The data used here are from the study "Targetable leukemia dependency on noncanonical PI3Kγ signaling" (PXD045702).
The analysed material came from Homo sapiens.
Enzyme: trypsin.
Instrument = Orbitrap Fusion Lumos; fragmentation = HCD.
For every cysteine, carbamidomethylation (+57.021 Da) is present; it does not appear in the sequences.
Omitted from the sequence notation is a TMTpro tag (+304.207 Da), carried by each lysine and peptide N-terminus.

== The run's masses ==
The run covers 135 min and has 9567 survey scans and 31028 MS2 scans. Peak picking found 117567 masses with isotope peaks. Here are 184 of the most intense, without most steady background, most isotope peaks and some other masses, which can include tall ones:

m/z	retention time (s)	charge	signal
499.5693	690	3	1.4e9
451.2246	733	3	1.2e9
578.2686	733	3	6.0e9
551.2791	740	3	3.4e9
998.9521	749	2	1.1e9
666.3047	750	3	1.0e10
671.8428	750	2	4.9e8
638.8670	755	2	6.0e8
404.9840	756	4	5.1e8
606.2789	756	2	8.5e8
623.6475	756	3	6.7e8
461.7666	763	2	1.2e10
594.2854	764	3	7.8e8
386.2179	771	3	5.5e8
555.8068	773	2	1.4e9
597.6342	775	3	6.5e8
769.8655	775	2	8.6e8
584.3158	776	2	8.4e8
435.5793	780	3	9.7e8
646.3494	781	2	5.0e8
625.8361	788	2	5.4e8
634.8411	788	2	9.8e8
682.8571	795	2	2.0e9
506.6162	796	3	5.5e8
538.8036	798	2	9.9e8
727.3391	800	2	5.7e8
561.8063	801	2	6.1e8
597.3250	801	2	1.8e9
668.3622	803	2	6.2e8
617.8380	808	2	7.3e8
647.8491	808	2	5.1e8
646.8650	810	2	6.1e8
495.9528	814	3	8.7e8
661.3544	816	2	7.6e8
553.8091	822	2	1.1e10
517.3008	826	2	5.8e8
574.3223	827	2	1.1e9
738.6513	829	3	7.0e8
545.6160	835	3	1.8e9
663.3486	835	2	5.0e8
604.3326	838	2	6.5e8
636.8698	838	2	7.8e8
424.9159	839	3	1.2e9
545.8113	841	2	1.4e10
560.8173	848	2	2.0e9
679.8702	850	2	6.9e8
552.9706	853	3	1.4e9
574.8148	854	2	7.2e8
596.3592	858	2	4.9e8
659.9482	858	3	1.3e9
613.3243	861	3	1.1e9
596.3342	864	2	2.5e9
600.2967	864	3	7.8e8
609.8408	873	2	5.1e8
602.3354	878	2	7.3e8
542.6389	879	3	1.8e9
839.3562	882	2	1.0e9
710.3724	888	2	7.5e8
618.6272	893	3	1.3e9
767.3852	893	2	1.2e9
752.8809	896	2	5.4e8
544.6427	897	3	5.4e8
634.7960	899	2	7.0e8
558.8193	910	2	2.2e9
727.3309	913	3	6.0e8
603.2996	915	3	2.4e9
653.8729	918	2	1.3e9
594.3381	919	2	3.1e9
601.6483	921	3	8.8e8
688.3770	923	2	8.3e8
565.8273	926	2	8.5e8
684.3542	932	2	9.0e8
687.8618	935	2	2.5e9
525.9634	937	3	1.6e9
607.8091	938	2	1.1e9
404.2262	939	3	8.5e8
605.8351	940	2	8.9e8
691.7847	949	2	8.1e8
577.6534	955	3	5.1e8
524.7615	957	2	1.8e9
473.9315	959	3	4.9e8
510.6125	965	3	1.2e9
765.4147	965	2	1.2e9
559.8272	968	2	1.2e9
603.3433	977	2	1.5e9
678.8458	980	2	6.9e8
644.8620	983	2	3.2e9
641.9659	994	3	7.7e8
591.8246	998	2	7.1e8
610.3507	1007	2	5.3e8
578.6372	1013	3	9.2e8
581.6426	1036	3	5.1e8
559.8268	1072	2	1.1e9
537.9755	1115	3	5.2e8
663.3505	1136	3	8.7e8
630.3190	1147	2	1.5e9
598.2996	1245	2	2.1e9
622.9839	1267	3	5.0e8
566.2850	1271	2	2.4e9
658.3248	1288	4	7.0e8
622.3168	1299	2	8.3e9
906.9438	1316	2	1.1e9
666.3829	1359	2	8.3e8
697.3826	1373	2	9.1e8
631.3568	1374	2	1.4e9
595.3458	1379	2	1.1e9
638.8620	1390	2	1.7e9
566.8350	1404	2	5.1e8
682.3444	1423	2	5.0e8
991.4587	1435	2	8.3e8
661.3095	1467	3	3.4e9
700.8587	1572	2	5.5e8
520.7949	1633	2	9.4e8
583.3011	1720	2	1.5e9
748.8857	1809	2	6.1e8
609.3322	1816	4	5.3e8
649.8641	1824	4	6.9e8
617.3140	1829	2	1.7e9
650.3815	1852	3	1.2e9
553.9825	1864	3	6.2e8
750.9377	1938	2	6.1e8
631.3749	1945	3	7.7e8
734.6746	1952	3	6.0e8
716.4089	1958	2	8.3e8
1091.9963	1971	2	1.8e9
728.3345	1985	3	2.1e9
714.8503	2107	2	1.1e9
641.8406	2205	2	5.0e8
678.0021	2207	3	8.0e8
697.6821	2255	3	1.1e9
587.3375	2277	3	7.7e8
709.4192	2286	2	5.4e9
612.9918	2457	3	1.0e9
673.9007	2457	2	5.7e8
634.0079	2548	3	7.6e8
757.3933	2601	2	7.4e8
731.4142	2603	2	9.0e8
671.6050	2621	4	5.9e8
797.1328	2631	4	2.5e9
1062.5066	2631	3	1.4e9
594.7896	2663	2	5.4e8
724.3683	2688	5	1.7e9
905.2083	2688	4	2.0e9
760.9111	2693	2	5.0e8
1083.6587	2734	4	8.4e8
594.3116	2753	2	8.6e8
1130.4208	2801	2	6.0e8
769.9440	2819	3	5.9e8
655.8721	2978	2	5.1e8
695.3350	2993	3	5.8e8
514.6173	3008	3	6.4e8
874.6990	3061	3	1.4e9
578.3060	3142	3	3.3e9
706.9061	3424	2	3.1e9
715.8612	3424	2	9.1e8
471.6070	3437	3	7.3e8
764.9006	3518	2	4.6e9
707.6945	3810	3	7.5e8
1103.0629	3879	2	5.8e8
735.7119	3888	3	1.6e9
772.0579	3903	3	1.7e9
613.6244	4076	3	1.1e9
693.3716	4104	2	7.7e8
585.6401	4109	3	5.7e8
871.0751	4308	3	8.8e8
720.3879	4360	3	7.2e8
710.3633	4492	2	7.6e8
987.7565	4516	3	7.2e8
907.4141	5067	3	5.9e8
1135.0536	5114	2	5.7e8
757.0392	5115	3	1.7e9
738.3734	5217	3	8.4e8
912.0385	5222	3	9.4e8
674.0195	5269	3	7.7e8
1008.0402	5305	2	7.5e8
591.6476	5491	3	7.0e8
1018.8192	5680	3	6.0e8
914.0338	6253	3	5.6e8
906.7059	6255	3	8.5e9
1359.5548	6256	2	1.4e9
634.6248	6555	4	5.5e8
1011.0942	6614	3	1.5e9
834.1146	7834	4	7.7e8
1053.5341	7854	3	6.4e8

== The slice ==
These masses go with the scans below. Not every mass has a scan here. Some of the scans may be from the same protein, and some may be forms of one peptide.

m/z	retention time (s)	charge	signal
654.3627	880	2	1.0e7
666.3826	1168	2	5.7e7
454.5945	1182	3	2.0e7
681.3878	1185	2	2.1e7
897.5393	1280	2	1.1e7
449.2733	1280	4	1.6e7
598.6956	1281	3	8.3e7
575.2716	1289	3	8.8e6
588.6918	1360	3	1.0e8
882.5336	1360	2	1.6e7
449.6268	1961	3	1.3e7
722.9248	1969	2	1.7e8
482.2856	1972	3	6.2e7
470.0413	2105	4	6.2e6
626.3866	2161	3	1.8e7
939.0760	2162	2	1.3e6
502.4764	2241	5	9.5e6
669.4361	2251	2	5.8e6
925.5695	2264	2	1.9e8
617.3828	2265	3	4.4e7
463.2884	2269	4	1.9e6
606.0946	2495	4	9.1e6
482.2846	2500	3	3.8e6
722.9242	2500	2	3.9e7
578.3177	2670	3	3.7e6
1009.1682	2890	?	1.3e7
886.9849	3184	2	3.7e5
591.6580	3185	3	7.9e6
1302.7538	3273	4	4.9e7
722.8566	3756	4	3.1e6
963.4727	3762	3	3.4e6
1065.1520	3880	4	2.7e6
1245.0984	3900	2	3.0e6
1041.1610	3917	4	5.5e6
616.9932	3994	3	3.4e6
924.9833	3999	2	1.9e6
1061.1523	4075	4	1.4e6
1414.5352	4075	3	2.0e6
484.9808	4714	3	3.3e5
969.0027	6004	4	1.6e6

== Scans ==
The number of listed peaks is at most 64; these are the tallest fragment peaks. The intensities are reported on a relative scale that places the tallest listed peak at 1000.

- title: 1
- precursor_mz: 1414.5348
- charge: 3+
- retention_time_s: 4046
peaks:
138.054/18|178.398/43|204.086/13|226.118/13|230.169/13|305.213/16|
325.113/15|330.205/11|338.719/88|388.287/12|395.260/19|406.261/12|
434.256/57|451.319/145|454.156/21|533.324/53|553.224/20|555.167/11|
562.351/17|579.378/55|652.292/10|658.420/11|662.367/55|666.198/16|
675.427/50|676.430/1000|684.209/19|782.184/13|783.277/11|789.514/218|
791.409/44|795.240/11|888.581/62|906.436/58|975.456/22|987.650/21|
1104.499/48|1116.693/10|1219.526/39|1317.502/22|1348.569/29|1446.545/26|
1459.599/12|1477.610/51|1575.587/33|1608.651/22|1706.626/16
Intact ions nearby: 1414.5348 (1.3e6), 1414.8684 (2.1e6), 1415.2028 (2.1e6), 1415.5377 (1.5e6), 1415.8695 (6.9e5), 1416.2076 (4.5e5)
Fragment matches: {"y1+ +K": 451.319, "y2+ +Q": 579.378, "y3+ +P": 676.430, "y3++": 338.719, "y4+ +I": 789.514, "y4++": 395.260, "y5+ +V": 888.581, "y6+ +V": 987.650, "y7+ +E": 1116.693, "b1+ +E": 434.256, "b2+ +V": 533.324, "b3+ +E": 662.367, "b4+ +E": 791.409, "b5+ +D": 906.436, "b8+ +S(ph)ED": 1317.502, "b9+ +E": 1446.545, "b10+ +E": 1575.587, "b11+ +M": 1706.626, "y2-NH3+": 562.351, "y3-H2O+": 658.420, "y3-NH3++": 330.205, "b6-H3PO4+": 975.456, "b7-H3PO4+": 1104.499, "b8-H3PO4+": 1219.526, "b9-H3PO4+": 1348.569, "b10-H3PO4+": 1477.610, "b11-H3PO4+": 1608.651, "a1+": 406.261, "internal PQ": 226.118, "cleaved tag": 305.213}
Putative peptide: EVEEDS(ph)EDEEMS(ph)EDEEDDS(ph)S(ph)GEEVVIPQK
Probability: 98%

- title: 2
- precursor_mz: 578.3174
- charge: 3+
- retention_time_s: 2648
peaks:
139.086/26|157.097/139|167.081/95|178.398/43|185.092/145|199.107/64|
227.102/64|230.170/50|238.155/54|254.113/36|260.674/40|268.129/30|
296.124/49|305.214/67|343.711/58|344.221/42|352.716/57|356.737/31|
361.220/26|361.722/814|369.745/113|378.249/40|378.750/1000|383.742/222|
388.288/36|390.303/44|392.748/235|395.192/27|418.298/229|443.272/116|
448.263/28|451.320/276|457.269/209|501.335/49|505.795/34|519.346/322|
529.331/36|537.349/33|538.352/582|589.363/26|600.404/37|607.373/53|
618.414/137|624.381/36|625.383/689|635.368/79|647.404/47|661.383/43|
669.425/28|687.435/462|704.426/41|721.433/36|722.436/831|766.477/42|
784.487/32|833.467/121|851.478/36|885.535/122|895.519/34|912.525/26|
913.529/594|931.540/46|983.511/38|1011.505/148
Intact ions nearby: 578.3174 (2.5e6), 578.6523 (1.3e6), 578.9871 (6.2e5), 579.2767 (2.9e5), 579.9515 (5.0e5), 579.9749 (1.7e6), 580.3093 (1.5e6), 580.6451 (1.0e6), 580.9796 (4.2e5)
Fragment matches: {"y1+ +K": 451.320, "y2+ +S": 538.352, "y3+ +S": 625.383, "y4+ +P": 722.436, "y4++": 361.722, "y5+ +E": 851.478, "b1+ +L": 418.298, "b2+ +T": 519.346, "b3+ +V": 618.414, "b6+ +S(ph)PE": 1011.505, "y2-H2O++": 260.674, "y3-H2O+": 607.373, "y4-H2O+": 704.426, "y4-H2O++": 352.716, "y5-H2O+": 833.467, "b2-H2O+": 501.335, "b3-H2O+": 600.404, "b4-H3PO4+": 687.435, "b5-H3PO4+": 784.487, "b6-H3PO4+": 913.529, "a1+": 390.303, "a6+": 983.511, "internal PS-CO": 157.097, "internal PS-H2O": 167.081, "internal PS": 185.092, "internal PE-CO": 199.107, "internal PE": 227.102, "cleaved tag": 305.214}
Putative peptide: LTVS(ph)PEPSSK
Probability: 99%

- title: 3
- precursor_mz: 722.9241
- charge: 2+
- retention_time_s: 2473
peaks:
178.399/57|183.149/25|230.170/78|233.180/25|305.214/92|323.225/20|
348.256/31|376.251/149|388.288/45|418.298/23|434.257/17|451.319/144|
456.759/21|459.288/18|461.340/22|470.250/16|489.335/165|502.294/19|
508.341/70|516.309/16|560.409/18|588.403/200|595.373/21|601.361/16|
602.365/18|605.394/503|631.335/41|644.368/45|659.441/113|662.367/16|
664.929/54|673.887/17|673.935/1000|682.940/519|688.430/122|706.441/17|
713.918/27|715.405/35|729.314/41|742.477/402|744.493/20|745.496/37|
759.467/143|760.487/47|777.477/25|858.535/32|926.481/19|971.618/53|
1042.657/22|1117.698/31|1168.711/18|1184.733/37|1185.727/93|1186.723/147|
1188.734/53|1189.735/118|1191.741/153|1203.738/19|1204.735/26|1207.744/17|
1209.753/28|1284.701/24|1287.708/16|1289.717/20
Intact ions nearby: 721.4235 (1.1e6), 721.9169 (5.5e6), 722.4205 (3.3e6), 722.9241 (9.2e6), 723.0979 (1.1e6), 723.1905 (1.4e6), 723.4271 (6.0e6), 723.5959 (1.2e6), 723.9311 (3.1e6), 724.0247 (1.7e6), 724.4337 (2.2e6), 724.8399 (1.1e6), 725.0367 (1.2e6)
Fragment matches: {"y1+ +K": 451.319, "y2+ +G": 508.341, "y3+ +P": 605.394, "b1+ +A": 376.251, "b2+ +L": 489.335, "b3+ +V": 588.403, "b4+ +A": 659.441, "y4-H3PO4+": 688.430, "y5-H3PO4+": 759.467, "y6-H3PO4+": 858.535, "y6-NH3++": 470.250, "y7-H3PO4+": 971.618, "b5-H3PO4+": 742.477, "a1+": 348.256, "a2+": 461.340, "a3+": 560.409, "p-H3PO4++": 673.935, "p-H2O++": 713.918, "cleaved tag": 305.214}
Putative peptide: ALVAT(ph)PGK
Probability: 99%

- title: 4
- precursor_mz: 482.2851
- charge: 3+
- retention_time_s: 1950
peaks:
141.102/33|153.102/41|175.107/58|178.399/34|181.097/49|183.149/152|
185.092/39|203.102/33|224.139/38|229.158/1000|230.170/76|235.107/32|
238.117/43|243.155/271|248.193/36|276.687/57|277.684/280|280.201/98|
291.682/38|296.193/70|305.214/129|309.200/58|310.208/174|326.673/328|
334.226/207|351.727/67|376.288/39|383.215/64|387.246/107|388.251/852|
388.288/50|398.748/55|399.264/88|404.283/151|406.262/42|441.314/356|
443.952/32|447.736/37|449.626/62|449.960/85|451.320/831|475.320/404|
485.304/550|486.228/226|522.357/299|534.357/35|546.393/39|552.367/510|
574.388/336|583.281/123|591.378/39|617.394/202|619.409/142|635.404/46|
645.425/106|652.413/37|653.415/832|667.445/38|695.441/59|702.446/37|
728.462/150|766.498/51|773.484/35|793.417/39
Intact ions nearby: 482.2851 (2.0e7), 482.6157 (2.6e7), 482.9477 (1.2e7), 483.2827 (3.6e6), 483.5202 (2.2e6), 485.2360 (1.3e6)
Fragment matches: {"y1+ +K": 451.320, "y2+ +A": 522.357, "y3+ +P": 619.409, "y3++": 310.208, "b1+ +V": 404.283, "b2+ +A": 475.320, "b3+ +V": 574.388, "b4+ +A": 645.425, "y4-H3PO4+": 702.446, "y4-H3PO4++": 351.727, "y5-H3PO4+": 773.484, "y5-H3PO4++": 387.246, "b5-H3PO4+": 728.462, "a1+": 376.288, "a3+": 546.393, "p-H3PO4+++": 449.626, "cleaved tag": 305.214, "p-H3PO4+++ isotope": 449.960}
Putative peptide: VAVAT(ph)PAK
Probability: 99%

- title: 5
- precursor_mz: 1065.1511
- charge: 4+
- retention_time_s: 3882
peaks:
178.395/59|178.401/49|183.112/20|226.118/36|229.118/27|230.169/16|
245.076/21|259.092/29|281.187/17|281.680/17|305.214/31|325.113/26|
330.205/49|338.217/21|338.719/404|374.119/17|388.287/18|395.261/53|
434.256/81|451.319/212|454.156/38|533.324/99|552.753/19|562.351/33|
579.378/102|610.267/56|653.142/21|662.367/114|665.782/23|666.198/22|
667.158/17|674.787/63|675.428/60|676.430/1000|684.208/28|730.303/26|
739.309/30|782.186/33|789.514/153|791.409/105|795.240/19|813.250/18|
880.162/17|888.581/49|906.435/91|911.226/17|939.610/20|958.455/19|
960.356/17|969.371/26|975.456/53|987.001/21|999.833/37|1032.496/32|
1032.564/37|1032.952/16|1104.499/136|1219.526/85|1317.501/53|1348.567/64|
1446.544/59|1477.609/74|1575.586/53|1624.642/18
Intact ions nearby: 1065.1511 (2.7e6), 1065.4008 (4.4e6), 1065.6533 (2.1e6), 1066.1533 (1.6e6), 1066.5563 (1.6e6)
Relative to scan 1, the neutral mass is about 15.99 Da heavier. The peaks in common include scan 1's b10+, y1+, y2+, y3+, y3++, y4+, y4++ and y5+.
Fragment matches: {"y1+ +K": 451.319, "y2+ +Q": 579.378, "y3+ +P": 676.430, "y3++": 338.719, "y4+ +I": 789.514, "y4++": 395.261, "y5+ +V": 888.581, "b1+ +E": 434.256, "b2+ +V": 533.324, "b3+ +E": 662.367, "b4+ +E": 791.409, "b5+ +D": 906.435, "b8+ +S(ph)ED": 1317.501, "b9+ +E": 1446.544, "b10+ +E": 1575.586, "y2-NH3+": 562.351, "y2-NH3++": 281.680, "y3-NH3++": 330.205, "b6-H3PO4+": 975.456, "b7-H3PO4+": 1104.499, "b8-H3PO4+": 1219.526, "b9-H3PO4+": 1348.567, "b10-H3PO4+": 1477.609, "b11-H3PO4+": 1624.642, "internal PQ": 226.118, "internal VE": 229.118, "internal ED": 245.076, "internal EE": 259.092, "internal EED": 374.119, "cleaved tag": 305.214}
Putative peptide: EVEEDS(ph)EDEEM(ox)S(ph)EDEEDDS(ph)S(ph)GEEVVIPQK
Probability: 99%

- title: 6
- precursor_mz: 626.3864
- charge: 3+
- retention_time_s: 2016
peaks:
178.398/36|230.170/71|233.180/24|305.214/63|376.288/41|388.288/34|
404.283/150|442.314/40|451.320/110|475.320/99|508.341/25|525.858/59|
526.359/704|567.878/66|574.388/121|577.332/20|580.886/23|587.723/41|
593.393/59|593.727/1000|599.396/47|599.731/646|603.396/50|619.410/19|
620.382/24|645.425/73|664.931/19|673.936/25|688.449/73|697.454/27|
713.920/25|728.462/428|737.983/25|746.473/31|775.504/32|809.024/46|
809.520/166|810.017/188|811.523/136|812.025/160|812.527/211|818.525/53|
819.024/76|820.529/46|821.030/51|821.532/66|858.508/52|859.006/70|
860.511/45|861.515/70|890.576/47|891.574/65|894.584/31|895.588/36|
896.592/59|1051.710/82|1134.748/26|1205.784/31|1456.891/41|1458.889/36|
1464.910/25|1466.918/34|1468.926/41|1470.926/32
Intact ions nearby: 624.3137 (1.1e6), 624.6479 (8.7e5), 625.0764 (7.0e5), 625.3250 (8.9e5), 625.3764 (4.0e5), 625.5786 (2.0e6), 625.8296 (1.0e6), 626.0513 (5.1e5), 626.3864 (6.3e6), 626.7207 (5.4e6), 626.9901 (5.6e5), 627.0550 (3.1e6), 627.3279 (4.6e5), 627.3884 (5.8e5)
Relative to scan 4, this peptide measures about 432.30 Da heavier. Recurring here: that scan's b1+, b2+, b3+, b4+ and y1+. Shifted by that mass, divided by the ion's charge: that scan's y3+ to 1051.710 (y4+ here), y3++ to 526.359 (y4++ here).
Fragment matches: {"y1+ +K": 451.320, "y2++ +K": 442.314, "y4+ +PA": 1051.710, "y4++": 526.359, "b1+ +V": 404.283, "b2+ +A": 475.320, "b3+ +V": 574.388, "b4+ +A": 645.425, "b8++": 713.920, "y5-H3PO4+": 1134.748, "y5-H3PO4++": 567.878, "y6-H3PO4+": 1205.784, "y6-H3PO4++": 603.396, "y8-H3PO4++": 688.449, "b5-H3PO4+": 728.462, "b8-H3PO4++": 664.931, "a1+": 376.288, "p-H3PO4+++": 593.727, "p-H2O+++": 620.382, "cleaved tag": 305.214}
Putative peptide: VAVAT(ph)PAKK
Probability: 99%

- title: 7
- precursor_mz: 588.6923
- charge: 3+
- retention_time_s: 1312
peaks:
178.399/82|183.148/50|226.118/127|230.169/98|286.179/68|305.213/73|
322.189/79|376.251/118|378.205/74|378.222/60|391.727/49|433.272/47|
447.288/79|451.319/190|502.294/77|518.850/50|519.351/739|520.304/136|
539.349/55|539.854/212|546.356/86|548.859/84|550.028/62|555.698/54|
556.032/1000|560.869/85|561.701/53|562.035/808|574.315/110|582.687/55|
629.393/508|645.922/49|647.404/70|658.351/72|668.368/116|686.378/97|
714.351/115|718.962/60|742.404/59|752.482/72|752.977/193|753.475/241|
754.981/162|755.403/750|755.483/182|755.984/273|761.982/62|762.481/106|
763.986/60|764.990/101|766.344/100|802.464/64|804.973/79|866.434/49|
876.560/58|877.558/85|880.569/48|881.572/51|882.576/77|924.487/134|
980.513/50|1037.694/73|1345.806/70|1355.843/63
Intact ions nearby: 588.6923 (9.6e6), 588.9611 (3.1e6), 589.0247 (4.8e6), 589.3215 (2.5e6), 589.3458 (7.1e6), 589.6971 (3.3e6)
Fragment matches: {"y1+ +K": 451.319, "y4+ +PGK": 1037.694, "y4++": 519.351, "b1+ +A": 376.251, "b2+ +A": 447.288, "b3+ +V": 546.356, "y5-H3PO4++": 560.869, "y7-H3PO4++": 645.922, "b4-H3PO4+": 629.393, "p-H3PO4+++": 556.032, "p-H2O+++": 582.687, "cleaved tag": 305.213}
Putative peptide: AAVT(ph)PGKK
Probability: 95%

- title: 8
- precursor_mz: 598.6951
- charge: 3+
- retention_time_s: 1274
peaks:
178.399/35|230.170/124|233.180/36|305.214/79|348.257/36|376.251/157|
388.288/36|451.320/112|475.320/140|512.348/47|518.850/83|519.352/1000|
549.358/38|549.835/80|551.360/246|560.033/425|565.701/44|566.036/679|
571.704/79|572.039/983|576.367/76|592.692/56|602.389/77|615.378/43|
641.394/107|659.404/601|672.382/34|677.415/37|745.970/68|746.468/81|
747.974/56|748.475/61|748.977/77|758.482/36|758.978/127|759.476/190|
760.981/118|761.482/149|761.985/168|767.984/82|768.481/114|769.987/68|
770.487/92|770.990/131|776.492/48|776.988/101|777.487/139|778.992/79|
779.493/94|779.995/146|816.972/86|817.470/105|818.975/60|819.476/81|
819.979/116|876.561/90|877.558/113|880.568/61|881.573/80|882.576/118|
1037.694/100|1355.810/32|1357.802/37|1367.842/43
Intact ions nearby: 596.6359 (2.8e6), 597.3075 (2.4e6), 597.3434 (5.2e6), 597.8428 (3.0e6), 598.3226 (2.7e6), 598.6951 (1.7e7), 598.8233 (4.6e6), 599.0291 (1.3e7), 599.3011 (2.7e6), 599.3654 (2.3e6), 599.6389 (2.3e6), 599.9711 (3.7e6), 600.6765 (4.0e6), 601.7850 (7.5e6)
Fragment matches: {"y1+ +K": 451.320, "y4+ +PGK": 1037.694, "y4++": 519.352, "b1+ +A": 376.251, "b2+ +V": 475.320, "b3+ +T": 576.367, "b7++": 672.382, "b4-H3PO4+": 659.404, "a1+": 348.257, "p-H3PO4+++": 566.036, "p-H2O+++": 592.692, "cleaved tag": 305.214}
Putative peptide: AVTT(ph)PGKK
Probability: 98%

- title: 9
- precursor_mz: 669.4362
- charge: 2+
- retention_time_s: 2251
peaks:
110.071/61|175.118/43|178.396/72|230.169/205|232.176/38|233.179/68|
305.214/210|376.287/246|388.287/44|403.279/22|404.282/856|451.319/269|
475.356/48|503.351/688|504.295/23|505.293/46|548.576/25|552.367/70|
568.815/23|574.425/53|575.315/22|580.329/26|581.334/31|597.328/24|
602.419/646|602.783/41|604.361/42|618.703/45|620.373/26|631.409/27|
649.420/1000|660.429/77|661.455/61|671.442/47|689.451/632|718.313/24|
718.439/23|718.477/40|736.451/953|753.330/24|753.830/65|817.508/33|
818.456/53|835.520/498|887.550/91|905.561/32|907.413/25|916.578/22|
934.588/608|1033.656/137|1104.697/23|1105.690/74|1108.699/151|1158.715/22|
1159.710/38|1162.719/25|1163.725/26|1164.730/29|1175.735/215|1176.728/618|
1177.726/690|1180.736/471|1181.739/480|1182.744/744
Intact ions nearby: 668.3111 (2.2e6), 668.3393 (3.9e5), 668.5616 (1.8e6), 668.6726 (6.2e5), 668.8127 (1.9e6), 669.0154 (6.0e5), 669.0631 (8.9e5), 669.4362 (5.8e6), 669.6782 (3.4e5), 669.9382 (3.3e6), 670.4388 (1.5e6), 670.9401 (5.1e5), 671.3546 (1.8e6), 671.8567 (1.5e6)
Fragment matches: {"y1+ +K": 451.319, "y2+ +T": 552.367, "y3+ +P": 649.420, "y4+ +S": 736.451, "y5+ +V": 835.520, "y6+ +V": 934.588, "b1+ +V": 404.282, "b2+ +V": 503.351, "b3+ +V": 602.419, "b4+ +S": 689.451, "b6+ +PT": 887.550, "y3-H2O+": 631.409, "y4-H2O+": 718.439, "y5-H2O+": 817.508, "y6-H2O+": 916.578, "b4-H2O+": 671.442, "a1+": 376.287, "a2+": 475.356, "a3+": 574.425, "a4+": 661.455, "p-H2O++": 660.429, "cleaved tag": 305.214}
Putative peptide: VVVSPTK
Probability: 99%

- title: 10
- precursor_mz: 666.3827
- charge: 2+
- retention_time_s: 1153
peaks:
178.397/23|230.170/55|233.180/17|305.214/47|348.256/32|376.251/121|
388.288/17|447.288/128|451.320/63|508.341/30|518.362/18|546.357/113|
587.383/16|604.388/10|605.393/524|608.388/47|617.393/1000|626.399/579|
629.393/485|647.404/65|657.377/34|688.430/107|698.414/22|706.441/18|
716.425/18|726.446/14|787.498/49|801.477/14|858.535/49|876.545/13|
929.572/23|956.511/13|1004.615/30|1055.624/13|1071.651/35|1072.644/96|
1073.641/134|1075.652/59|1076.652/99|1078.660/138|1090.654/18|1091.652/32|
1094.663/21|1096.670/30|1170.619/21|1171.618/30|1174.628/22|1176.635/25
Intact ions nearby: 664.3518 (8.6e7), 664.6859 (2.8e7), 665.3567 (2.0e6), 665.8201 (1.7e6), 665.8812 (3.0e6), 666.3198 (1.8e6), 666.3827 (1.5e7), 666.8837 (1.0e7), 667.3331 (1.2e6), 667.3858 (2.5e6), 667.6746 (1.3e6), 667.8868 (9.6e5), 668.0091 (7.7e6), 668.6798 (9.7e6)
Against scan 7, this peptide measures about 432.30 Da lighter. Recurring here: that scan's b1+, b2+, b3+ and y1+. Shifted by that mass: scan 7's y4+ to 605.393 (y3+ here).
Fragment matches: {"y1+ +K": 451.320, "y2+ +G": 508.341, "y3+ +P": 605.393, "y6+ +AVT(ph)": 956.511, "b1+ +A": 376.251, "b2+ +A": 447.288, "b3+ +V": 546.357, "y3-H2O+": 587.383, "y4-H3PO4+": 688.430, "y5-H3PO4+": 787.498, "y6-H3PO4+": 858.535, "b4-H3PO4+": 629.393, "b5-H3PO4+": 726.446, "a1+": 348.256, "a3+": 518.362, "p-H3PO4++": 617.393, "p-H2O++": 657.377, "cleaved tag": 305.214}
Putative peptide: AAVT(ph)PGK
Probability: 99%

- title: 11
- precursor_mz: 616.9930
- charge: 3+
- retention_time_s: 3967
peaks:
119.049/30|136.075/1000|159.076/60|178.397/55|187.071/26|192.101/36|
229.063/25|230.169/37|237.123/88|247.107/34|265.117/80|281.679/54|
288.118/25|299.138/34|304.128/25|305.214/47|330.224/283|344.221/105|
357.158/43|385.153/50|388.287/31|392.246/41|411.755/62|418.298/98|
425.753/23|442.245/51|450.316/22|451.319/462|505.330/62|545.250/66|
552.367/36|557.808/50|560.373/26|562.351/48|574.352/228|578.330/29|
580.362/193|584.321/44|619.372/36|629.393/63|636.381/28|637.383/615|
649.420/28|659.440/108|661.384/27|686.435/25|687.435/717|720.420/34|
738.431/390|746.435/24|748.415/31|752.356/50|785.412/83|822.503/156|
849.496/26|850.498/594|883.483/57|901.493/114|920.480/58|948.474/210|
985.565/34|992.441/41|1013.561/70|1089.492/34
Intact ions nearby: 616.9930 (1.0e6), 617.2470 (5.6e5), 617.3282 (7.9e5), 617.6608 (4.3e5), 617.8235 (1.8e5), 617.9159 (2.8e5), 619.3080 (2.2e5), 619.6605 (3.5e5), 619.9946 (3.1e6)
Fragment matches: {"y1+ +K": 451.319, "y2+ +E": 580.362, "y3+ +G": 637.383, "y4+ +T": 738.431, "y5+ +Y": 901.493, "b1+ +S": 392.246, "b2+ +I": 505.330, "b4+ +S(ph)L": 785.412, "b5+ +Y": 948.474, "y2-H2O+": 562.351, "y2-H2O++": 281.679, "y3-H2O+": 619.372, "y4-H2O+": 720.420, "y5-H2O+": 883.483, "y5-H2O++": 442.245, "b3-H3PO4+": 574.352, "b4-H3PO4+": 687.435, "b5-H3PO4+": 850.498, "b6-H3PO4+": 1013.561, "a5+": 920.480, "internal TG": 159.076, "internal GE": 187.071, "internal YT-CO": 237.123, "internal YT-H2O": 247.107, "internal YT": 265.117, "internal TGE": 288.118, "Y immonium": 136.075, "cleaved tag": 305.214}
Putative peptide: SIS(ph)LYYTGEK
Probability: 99%

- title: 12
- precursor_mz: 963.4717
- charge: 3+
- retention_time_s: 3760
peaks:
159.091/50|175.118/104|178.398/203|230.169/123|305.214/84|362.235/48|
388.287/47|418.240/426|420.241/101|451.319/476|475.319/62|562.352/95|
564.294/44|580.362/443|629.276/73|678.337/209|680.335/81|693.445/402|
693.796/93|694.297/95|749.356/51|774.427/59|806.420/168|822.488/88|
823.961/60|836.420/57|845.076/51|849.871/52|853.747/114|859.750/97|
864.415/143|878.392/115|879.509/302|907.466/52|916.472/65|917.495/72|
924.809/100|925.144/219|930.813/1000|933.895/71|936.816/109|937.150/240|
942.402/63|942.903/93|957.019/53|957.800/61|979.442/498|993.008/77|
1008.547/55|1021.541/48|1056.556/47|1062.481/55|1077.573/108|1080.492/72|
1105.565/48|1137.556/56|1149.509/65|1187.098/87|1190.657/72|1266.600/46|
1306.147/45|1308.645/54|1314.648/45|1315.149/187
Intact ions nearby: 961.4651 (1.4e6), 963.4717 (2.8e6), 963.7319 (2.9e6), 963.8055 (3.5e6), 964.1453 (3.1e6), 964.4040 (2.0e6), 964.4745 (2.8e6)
Fragment matches: {"y1+ +R": 175.118, "y4+ +GSV": 418.240, "y6+ +FD": 680.335, "b1+ +G": 362.235, "b2+ +L": 475.319, "b3+ +S": 562.352, "b5+ +ED": 806.420, "b6+ +T": 907.466, "b8+ +TE": 1137.556, "b9+ +E": 1266.600, "b12++ +TLK": 957.019, "b13++ +E": 1021.541, "y7-H3PO4+": 749.356, "y8-H3PO4+": 878.392, "y15-H3PO4++": 993.008, "b16-H3PO4++": 1187.098, "p-H3PO4+++": 930.813, "p-NH3+++": 957.800, "cleaved tag": 305.214}
Putative peptide: GLSEDTTEETLKES(ph)FDGSVR
Probability: 99%

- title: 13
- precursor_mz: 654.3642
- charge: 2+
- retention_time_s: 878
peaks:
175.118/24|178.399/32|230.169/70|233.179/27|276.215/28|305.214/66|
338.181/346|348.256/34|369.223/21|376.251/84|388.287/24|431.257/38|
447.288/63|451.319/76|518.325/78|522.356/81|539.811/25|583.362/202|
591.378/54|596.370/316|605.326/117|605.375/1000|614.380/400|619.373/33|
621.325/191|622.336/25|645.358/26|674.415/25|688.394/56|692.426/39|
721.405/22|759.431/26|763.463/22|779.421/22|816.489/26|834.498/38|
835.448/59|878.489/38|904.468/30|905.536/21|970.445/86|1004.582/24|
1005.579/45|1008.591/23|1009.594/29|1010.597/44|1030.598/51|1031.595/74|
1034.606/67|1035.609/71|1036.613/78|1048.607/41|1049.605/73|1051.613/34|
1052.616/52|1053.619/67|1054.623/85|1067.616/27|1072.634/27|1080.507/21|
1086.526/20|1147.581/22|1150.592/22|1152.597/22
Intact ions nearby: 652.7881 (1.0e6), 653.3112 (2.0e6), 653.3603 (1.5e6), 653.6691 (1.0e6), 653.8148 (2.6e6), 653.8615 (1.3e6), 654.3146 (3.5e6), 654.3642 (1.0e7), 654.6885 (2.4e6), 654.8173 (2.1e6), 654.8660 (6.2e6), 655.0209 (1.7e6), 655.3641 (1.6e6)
Fragment matches: {"y1+ +K": 451.319, "y2+ +A": 522.356, "b1+ +A": 376.251, "b2+ +A": 447.288, "b3+ +A": 518.325, "b4+ +T": 619.373, "y3-H3PO4+": 591.378, "y4-H3PO4+": 692.426, "y5-H3PO4+": 763.463, "y6-H3PO4+": 834.498, "b5-H3PO4+": 688.394, "b6-H3PO4+": 759.431, "a1+": 348.256, "p-H3PO4++": 605.375, "p-H2O++": 645.358, "cleaved tag": 305.214}
Putative peptide: AAATS(ph)AK
Probability: 99%

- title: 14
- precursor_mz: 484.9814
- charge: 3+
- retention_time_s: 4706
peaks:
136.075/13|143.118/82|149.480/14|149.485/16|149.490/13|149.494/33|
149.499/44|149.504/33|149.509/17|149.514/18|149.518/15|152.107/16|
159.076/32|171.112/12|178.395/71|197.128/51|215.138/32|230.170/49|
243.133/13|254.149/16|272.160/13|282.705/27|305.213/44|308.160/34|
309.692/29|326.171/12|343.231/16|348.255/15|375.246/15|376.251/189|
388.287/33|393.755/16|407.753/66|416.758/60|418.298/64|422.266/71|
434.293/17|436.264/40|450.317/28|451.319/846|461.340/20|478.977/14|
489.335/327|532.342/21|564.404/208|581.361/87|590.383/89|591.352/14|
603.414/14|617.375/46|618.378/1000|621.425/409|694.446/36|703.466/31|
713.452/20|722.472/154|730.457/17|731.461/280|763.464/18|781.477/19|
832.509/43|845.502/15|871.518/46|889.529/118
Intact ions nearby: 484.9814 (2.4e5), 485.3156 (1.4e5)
Fragment matches: {"y1+ +K": 451.319, "y2+ +L": 564.404, "y2++": 282.705, "y3+ +G": 621.425, "y4+ +T": 722.472, "b1+ +A": 376.251, "b2+ +L": 489.335, "b3+ +E": 618.378, "b4+ +L": 731.461, "b5+ +T": 832.509, "b6+ +G": 889.529, "y1-NH3+": 434.293, "y3-H2O+": 603.414, "b4-H2O+": 713.452, "b6-H2O+": 871.518, "a1+": 348.255, "a2+": 461.340, "a3+": 590.383, "a4+": 703.466, "p-H2O+++": 478.977, "internal GL-CO": 143.118, "internal TG": 159.076, "internal GL": 171.112, "internal LT-H2O": 197.128, "internal LT": 215.138, "internal LE": 243.133, "internal LTG-H2O": 254.149, "internal LTG": 272.160, "cleaved tag": 305.213}
Putative peptide: ALELTGLK
Probability: 99%

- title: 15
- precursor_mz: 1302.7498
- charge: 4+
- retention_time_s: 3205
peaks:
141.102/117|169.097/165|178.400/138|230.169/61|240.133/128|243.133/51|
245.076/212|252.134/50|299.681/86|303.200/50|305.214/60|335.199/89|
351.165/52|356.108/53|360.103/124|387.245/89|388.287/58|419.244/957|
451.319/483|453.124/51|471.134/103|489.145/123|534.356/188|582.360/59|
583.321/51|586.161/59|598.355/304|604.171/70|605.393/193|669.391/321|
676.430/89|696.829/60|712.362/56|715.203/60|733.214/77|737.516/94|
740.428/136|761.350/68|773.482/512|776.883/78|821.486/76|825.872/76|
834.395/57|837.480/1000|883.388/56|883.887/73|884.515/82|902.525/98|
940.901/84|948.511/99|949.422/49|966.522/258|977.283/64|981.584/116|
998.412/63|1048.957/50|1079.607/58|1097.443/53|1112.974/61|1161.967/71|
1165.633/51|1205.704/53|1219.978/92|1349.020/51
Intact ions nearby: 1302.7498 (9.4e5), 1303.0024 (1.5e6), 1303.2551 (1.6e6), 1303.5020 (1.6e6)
Fragment matches: {"y1+ +K": 451.319, "y2+ +M(ox)": 598.355, "y2++": 299.681, "y3+ +A": 669.391, "y3++": 335.199, "y4+ +A": 740.428, "y5+ +P": 837.480, "y5++": 419.244, "y6+ +E": 966.522, "y7+ +I": 1079.607, "b1+ +K": 737.516, "b3+ +ED": 981.584, "b6++ +S(ph)DE": 696.829, "b7++ +E": 761.350, "b8++ +E": 825.872, "b9++ +D": 883.388, "b10++ +D": 940.901, "b11++ +D": 998.412, "y2-CH4SO+": 534.356, "y3-CH4SO+": 605.393, "y3-CH4SO++": 303.200, "y4-CH4SO+": 676.430, "y5-CH4SO+": 773.482, "y5-CH4SO++": 387.245, "y6-CH4SO+": 902.525, "y6-H2O+": 948.511, "b5-H3PO4+": 1165.633, "b5-H3PO4++": 583.321, "b7-H3PO4++": 712.362, "b8-H3PO4++": 776.883, "b9-H3PO4++": 834.395, "b11-H3PO4++": 949.422, "b13-H3PO4++": 1097.443, "b14-H3PO4++": 1161.967, "internal PA-CO": 141.102, "internal PA": 169.097, "internal PAA": 240.133, "internal EI": 243.133, "internal ED": 245.076, "internal EDD": 360.103, "internal EEDD": 489.145, "cleaved tag": 305.214, "b9++ isotope": 883.887}
Putative peptide: KEDS(ph)DEEEDDDS(ph)EEDEEDDEDEDEDEDEIEPAAM(ox)K
Probability: 99%

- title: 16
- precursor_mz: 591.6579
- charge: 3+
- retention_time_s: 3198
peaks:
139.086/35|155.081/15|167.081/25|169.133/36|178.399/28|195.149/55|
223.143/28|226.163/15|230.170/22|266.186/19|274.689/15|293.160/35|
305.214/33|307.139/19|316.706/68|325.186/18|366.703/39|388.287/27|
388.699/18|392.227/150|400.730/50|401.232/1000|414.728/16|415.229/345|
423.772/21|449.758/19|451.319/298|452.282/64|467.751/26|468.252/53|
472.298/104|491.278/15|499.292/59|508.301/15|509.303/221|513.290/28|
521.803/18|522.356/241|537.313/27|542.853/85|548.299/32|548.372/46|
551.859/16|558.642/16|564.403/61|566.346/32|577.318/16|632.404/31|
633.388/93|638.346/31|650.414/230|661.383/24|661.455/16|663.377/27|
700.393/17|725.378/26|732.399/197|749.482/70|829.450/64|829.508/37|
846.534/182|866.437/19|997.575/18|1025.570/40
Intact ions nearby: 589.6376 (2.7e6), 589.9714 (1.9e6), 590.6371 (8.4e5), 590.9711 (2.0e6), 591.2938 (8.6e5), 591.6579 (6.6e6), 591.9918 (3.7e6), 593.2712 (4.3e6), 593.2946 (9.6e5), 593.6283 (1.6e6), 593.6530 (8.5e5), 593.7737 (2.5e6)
Fragment matches: {"y1+ +K": 451.319, "y1++": 226.163, "y2+ +A": 522.356, "y3+ +Q": 650.414, "y4+ +V": 749.482, "y5+ +P": 846.534, "y5++": 423.772, "y6++ +P": 472.298, "b1+ +F": 452.282, "b2+ +G": 509.303, "b4+ +PG": 663.377, "y3-H2O+": 632.404, "y3-NH3+": 633.388, "y5-NH3+": 829.508, "b5-H3PO4+": 732.399, "b6-H3PO4+": 829.450, "b8-H3PO4+": 1025.570, "internal GP": 155.081, "internal PVQ": 325.186, "cleaved tag": 305.214}
Putative peptide: FGPGS(ph)PPVQAK
Probability: 99%

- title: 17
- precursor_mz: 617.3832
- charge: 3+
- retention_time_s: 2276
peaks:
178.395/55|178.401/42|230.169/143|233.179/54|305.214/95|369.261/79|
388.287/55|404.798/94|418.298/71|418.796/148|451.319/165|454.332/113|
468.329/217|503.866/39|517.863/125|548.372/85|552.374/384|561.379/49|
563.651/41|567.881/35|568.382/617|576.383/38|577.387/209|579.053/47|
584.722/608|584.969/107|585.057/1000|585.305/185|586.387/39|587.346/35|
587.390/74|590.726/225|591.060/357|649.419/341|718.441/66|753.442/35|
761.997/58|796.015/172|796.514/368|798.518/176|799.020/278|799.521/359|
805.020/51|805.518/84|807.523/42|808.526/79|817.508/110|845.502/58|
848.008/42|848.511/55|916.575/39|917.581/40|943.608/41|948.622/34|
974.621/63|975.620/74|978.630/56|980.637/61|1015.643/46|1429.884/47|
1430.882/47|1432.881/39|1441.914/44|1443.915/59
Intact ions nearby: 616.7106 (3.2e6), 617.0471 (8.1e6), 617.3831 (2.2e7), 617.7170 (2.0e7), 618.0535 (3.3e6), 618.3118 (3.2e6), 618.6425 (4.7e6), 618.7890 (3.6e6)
Fragment matches: {"y1+ +K": 451.319, "y3+ +PT": 649.419, "b1++ +K": 369.261, "b2++ +V": 418.796, "b3++ +V": 468.329, "b4++ +V": 517.863, "y4-H3PO4+": 718.441, "y5-H3PO4+": 817.508, "y6-H3PO4+": 916.575, "y7-H3PO4+": 1015.643, "p-H3PO4+++": 584.722, "cleaved tag": 305.214, "p-H3PO4+++ isotope": 585.057, "y6-H3PO4+ isotope": 917.581}
Putative peptide: KVVVS(ph)PTK
Probability: 98%

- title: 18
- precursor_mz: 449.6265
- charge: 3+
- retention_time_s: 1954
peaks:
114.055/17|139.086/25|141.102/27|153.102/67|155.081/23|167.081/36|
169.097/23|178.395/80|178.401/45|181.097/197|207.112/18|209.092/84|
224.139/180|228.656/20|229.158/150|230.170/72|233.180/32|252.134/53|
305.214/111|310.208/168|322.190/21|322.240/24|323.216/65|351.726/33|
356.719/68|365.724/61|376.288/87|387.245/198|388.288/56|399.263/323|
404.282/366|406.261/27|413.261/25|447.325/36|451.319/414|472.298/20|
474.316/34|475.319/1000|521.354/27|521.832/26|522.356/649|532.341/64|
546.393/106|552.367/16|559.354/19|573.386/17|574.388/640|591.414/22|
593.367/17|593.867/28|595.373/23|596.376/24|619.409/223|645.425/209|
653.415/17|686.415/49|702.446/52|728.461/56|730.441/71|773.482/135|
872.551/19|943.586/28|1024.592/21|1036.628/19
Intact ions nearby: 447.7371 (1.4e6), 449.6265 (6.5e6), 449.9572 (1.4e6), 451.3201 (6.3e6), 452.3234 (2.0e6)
Against scan 4, this peptide measures about 97.98 Da lighter. The peaks in common include scan 4's b1+, b2+, b3+, b4+, y1+, y2+, y3+ and y3++.
Fragment matches: {"y1+ +K": 451.319, "y2+ +A": 522.356, "y3+ +P": 619.409, "y3++": 310.208, "y4+ +T(-h2o)": 702.446, "y4++": 351.726, "y5+ +A": 773.482, "y5++": 387.245, "y6+ +V": 872.551, "y7+ +A": 943.586, "y7++": 472.298, "b1+ +V": 404.282, "b2+ +A": 475.319, "b3+ +V": 574.388, "b4+ +A": 645.425, "b5+ +T(-h2o)": 728.461, "a1+": 376.288, "a2+": 447.325, "a3+": 546.393, "internal PA-CO": 141.102, "internal T(-h2o)P-CO": 153.102, "internal AT(-h2o)": 155.081, "internal PA": 169.097, "internal T(-h2o)P": 181.097, "internal AT(-h2o)P": 252.134, "cleaved tag": 305.214}
Putative peptide: VAVAT(-h2o)PAK
Probability: 90%

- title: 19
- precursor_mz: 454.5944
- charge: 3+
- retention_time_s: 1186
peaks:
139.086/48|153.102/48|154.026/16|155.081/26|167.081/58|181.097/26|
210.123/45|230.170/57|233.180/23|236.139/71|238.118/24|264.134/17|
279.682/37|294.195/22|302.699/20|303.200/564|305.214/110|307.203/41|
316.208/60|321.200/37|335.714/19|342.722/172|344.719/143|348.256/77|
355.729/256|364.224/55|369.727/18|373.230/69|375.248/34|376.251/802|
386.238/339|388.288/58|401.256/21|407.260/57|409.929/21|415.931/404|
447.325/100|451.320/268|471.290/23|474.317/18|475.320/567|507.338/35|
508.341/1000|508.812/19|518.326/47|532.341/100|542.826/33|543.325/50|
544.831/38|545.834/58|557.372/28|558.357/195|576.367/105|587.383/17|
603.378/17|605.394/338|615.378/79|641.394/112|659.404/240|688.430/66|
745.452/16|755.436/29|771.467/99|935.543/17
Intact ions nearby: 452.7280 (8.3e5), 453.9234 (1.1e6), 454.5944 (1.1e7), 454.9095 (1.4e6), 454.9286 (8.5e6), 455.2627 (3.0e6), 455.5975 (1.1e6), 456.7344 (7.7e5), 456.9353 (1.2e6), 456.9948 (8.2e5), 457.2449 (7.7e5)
Relative to scan 8, the neutral mass is about 432.30 Da lighter. The peaks in common include that scan's b1+, b2+, b3+ and y1+. Moved by the same mass, divided by the ion's charge: scan 8's y4+ to 605.394 (y3+ here), y4++ to 303.200 (y3++ here).
Fragment matches: {"y1+ +K": 451.320, "y2+ +G": 508.341, "y3+ +P": 605.394, "y3++": 303.200, "b1+ +A": 376.251, "b2+ +V": 475.320, "b3+ +T": 576.367, "y3-H2O+": 587.383, "y4-H3PO4+": 688.430, "y4-H3PO4++": 344.719, "b3-H2O+": 558.357, "b4-H3PO4+": 659.404, "a1+": 348.256, "a2+": 447.325, "internal PG": 155.081, "cleaved tag": 305.214}
Putative peptide: AVTT(ph)PGK
Probability: 98%

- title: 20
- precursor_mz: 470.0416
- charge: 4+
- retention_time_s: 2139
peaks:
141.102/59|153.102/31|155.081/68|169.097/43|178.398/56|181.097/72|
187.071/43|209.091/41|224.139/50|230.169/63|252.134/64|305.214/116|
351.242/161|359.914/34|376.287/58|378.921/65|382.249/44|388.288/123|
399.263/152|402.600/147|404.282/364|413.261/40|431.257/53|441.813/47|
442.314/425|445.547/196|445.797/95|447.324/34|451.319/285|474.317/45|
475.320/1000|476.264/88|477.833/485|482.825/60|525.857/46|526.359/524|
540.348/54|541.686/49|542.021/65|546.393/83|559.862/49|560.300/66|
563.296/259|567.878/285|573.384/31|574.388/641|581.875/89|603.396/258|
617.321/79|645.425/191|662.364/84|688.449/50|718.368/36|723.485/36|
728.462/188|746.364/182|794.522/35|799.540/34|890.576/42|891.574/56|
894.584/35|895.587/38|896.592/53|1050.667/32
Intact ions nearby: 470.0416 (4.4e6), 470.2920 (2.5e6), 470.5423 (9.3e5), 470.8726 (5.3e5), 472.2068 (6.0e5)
The same neutral mass as scan 6, in a different charge state, but 2 min later. Shared peaks include scan 6's b1+, b2+, b3+, b4+, y1+, y2++ and y4++.
Fragment matches: {"y1+ +K": 451.319, "y2++ +K": 442.314, "y3++ +A": 477.833, "y4++ +P": 526.359, "y4+++": 351.242, "b1+ +V": 404.282, "b2+ +A": 475.320, "b3+ +V": 574.388, "b4+ +A": 645.425, "y5-H3PO4++": 567.878, "y6-H3PO4++": 603.396, "y8-H3PO4++": 688.449, "b5-H3PO4+": 728.462, "a1+": 376.287, "a2+": 447.324, "a3+": 546.393, "p-H3PO4++++": 445.547, "internal PA-CO": 141.102, "internal PA": 169.097, "cleaved tag": 305.214, "p-H3PO4++++ isotope": 445.797}
Putative peptide: VAVAT(ph)PAKK
Probability: 99%

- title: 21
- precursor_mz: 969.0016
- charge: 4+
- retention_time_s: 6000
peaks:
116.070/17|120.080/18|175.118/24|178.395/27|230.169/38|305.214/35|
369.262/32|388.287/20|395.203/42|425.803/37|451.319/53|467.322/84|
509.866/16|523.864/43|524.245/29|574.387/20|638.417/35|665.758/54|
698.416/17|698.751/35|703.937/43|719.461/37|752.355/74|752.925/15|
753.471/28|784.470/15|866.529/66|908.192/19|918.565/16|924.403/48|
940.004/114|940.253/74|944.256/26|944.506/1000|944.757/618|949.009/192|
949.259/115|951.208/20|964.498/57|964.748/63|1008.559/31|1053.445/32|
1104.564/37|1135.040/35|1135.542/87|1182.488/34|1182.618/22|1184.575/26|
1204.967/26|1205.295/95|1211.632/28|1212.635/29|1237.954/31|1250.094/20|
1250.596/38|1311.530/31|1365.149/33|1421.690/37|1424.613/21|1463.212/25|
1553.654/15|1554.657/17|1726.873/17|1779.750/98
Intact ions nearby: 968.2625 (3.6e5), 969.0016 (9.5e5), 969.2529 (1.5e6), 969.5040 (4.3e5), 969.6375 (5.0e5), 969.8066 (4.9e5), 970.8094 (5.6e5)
Fragment matches: {"y1+ +R": 175.118, "y3+ +GY": 395.203, "y4+ +E": 524.245, "y6+ +VE": 752.355, "y8+ +GD": 924.403, "y9+ +E": 1053.445, "y10+ +E": 1182.488, "y11+ +E": 1311.530, "y12+ +L": 1424.613, "y13+ +E": 1553.654, "y15+ +PE": 1779.750, "y17++ +GK": 1135.040, "y18++ +V": 1184.575, "y19++ +M": 1250.094, "b1++ +K": 369.262, "b2++ +L": 425.803, "b7++": 752.925, "b10+++ +VGK": 698.416, "b3-H3PO4++": 467.322, "b4-H3PO4++": 523.864, "b5-H3PO4++": 574.387, "b6-H3PO4++": 638.417, "b7-H3PO4++": 703.937, "b8-H3PO4++": 753.471, "p-H3PO4++++": 944.256, "p-NH3++++": 964.498, "cleaved tag": 305.214, "b10+++ isotope": 698.751, "p-H3PO4++++ isotope": 944.506, "p-H3PO4++++ 2nd isotope": 944.757, "p-NH3++++ isotope": 964.748, "y17++ isotope": 1135.542, "y19++ isotope": 1250.596, "y13+ isotope": 1554.657}
Putative peptide: KLT(ph)LTQMVGKPEELEEEGDVEEGYR at M+1
Probability: 98%

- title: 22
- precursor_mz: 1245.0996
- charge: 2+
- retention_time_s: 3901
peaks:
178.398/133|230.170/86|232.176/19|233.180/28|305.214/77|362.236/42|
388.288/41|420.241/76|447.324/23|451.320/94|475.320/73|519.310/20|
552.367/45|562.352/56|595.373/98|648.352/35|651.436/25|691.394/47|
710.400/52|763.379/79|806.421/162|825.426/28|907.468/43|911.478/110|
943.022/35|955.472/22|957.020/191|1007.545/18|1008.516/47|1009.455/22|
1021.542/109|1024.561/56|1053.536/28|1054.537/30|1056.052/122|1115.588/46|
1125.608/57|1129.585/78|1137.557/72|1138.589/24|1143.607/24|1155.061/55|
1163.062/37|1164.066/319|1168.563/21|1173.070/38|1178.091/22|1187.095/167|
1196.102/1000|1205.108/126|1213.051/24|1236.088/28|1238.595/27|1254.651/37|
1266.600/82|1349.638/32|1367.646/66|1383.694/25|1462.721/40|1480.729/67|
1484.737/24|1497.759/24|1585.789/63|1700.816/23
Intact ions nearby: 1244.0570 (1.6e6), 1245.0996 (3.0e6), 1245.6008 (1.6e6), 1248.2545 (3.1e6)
Compared with scan 12, this peptide measures about 399.21 Da lighter. The peaks in common include scan 12's b2+, b3+, b5+, b6+, b8+, b9+, b12++ and b13++.
Fragment matches: {"y5+": 1009.455, "b1+ +G": 362.236, "b2+ +L": 475.320, "b3+ +S": 562.352, "b4+ +E": 691.394, "b5+ +D": 806.421, "b6+ +T": 907.468, "b7+ +T": 1008.516, "b8+ +E": 1137.557, "b9+ +E": 1266.600, "b10+ +T": 1367.646, "b11+ +L": 1480.729, "b12++ +K": 957.020, "b13++ +E": 1021.542, "y5-H3PO4+": 911.478, "y6-H3PO4+": 1024.561, "y7-H3PO4+": 1125.608, "y8-H3PO4+": 1254.651, "y9-H3PO4+": 1383.694, "y10-H3PO4+": 1484.737, "y11-H3PO4+": 1585.789, "y12-H3PO4+": 1700.816, "b10-H2O+": 1349.638, "b11-H2O+": 1462.721, "b14-H3PO4++": 1056.052, "b15-H3PO4++": 1129.585, "a2+": 447.324, "p-H3PO4++": 1196.102, "p-H2O++": 1236.088, "cleaved tag": 305.214}
Putative peptide: GLSEDTTEETLKES(ph)FD
Probability: 99%

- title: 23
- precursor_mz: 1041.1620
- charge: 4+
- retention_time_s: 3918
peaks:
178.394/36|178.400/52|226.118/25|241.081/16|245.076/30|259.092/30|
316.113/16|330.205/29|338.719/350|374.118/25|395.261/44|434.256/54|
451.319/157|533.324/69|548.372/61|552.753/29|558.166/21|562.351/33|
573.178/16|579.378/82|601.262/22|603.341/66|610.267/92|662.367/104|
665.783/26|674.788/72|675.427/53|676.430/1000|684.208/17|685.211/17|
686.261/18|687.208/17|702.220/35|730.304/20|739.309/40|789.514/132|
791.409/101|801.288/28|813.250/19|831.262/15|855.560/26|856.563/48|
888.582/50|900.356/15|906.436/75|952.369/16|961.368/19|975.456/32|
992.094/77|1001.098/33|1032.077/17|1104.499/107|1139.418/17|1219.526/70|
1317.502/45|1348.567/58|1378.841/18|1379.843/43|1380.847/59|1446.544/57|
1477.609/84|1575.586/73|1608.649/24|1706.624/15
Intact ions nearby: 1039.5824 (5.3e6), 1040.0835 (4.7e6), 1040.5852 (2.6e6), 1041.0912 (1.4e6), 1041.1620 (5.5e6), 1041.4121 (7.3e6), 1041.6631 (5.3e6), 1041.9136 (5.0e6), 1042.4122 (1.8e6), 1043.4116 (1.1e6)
Fragment matches: {"y1+ +K": 451.319, "y2+ +Q": 579.378, "y3+ +P": 676.430, "y3++": 338.719, "y4+ +I": 789.514, "y4++": 395.261, "y5+ +V": 888.582, "b1+ +E": 434.256, "b2+ +V": 533.324, "b3+ +E": 662.367, "b4+ +E": 791.409, "b5+ +D": 906.436, "b8+ +S(ph)ED": 1317.502, "b9+ +E": 1446.544, "b10+ +E": 1575.586, "b11+ +M": 1706.624, "y2-NH3+": 562.351, "y3-NH3++": 330.205, "b6-H3PO4+": 975.456, "b7-H3PO4+": 1104.499, "b8-H3PO4+": 1219.526, "b9-H3PO4+": 1348.567, "b10-H3PO4+": 1477.609, "b11-H3PO4+": 1608.649, "internal PQ": 226.118, "internal EE-H2O": 241.081, "internal ED": 245.076, "internal EE": 259.092, "internal GEE": 316.113, "internal EED": 374.118}
Putative peptide: EVEEDS(ph)EDEEMS(ph)EDEEDDS(ph)SGEEVVIPQK
Probability: 35%
Alternatives: EVEEDS(ph)EDEEMS(ph)EDEEDDSS(ph)GEEVVIPQK, probability 35%; EVEEDS(ph)EDEEMSEDEEDDS(ph)S(ph)GEEVVIPQK, probability 25%
The peaks do not settle the modification site.

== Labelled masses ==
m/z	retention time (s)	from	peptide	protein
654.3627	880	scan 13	AAATS(ph)AK	NCL
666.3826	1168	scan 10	AAVT(ph)PGK	NCL
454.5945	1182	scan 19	AVTT(ph)PGK	NCL
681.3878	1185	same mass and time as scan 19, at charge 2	AVTT(ph)PGK	NCL
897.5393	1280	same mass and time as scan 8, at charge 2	AVTT(ph)PGKK	NCL
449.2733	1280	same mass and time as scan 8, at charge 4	AVTT(ph)PGKK	NCL
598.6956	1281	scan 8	AVTT(ph)PGKK	NCL
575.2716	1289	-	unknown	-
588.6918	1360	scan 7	AAVT(ph)PGKK	NCL
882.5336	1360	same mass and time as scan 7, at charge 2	AAVT(ph)PGKK	NCL
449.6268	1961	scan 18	VAVAT(-h2o)PAK	NCL
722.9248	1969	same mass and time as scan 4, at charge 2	VAVAT(ph)PAK	NCL
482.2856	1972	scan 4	VAVAT(ph)PAK	NCL
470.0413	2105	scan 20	VAVAT(ph)PAKK	NCL
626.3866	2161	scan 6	VAVAT(ph)PAKK	NCL
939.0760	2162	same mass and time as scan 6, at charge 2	VAVAT(ph)PAKK	NCL
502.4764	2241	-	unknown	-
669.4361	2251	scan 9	VVVSPTK	NCL
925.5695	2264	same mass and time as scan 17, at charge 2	KVVVS(ph)PTK	NCL
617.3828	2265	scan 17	KVVVS(ph)PTK	NCL
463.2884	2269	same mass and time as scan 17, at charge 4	KVVVS(ph)PTK	NCL
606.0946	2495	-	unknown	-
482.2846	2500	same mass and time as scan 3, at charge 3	ALVAT(ph)PGK	NCL
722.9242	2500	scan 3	ALVAT(ph)PGK	NCL
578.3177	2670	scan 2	LTVS(ph)PEPSSK	NKD2
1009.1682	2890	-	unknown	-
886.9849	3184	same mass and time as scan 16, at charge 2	FGPGS(ph)PPVQAK	NKD2
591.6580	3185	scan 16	FGPGS(ph)PPVQAK	NKD2
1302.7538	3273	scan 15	KEDS(ph)DEEEDDDS(ph)EEDEEDDEDEDEDEDEIEPAAM(ox)K	NCL
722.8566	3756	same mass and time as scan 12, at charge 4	GLSEDTTEETLKES(ph)FDGSVR	NCL
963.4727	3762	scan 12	GLSEDTTEETLKES(ph)FDGSVR	NCL
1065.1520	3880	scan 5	EVEEDS(ph)EDEEM(ox)S(ph)EDEEDDS(ph)S(ph)GEEVVIPQK	NCL
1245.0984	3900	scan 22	GLSEDTTEETLKES(ph)FD	NCL
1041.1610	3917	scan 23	EVEEDS(ph)EDEEMS(ph)EDEEDDS(ph)SGEEVVIPQK (site uncertain)	NCL
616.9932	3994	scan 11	SIS(ph)LYYTGEK	NCL
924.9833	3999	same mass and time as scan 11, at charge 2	SIS(ph)LYYTGEK	NCL
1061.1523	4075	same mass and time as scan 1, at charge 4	EVEEDS(ph)EDEEMS(ph)EDEEDDS(ph)S(ph)GEEVVIPQK	NCL
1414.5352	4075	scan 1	EVEEDS(ph)EDEEMS(ph)EDEEDDS(ph)S(ph)GEEVVIPQK	NCL
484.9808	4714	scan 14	ALELTGLK	NCL
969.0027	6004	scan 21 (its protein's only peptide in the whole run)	KLT(ph)LTQMVGKPEELEEEGDVEEGYR at M+1	ERCC4 (rests on one peptide)

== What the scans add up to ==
- Scans 1, 3, 4, 5, 6, 7, 8, 9, 10, 11, 12, 13, 14, 15, 17, 18, 19, 20, 22 and 23: 16 peptides of Nucleolin (NCL, P19338). These scans cover residues 23-51, 56-70, 72-88, 103-110, 117-124, 142-176, 363-370, 458-467 and 578-597 of its 710 residues.
- Scans 2 and 16: 2 peptides of Protein naked cuticle homolog 2 (NKD2, Q969F2). These scans cover residues 173-182 and 260-270 of its 451 residues.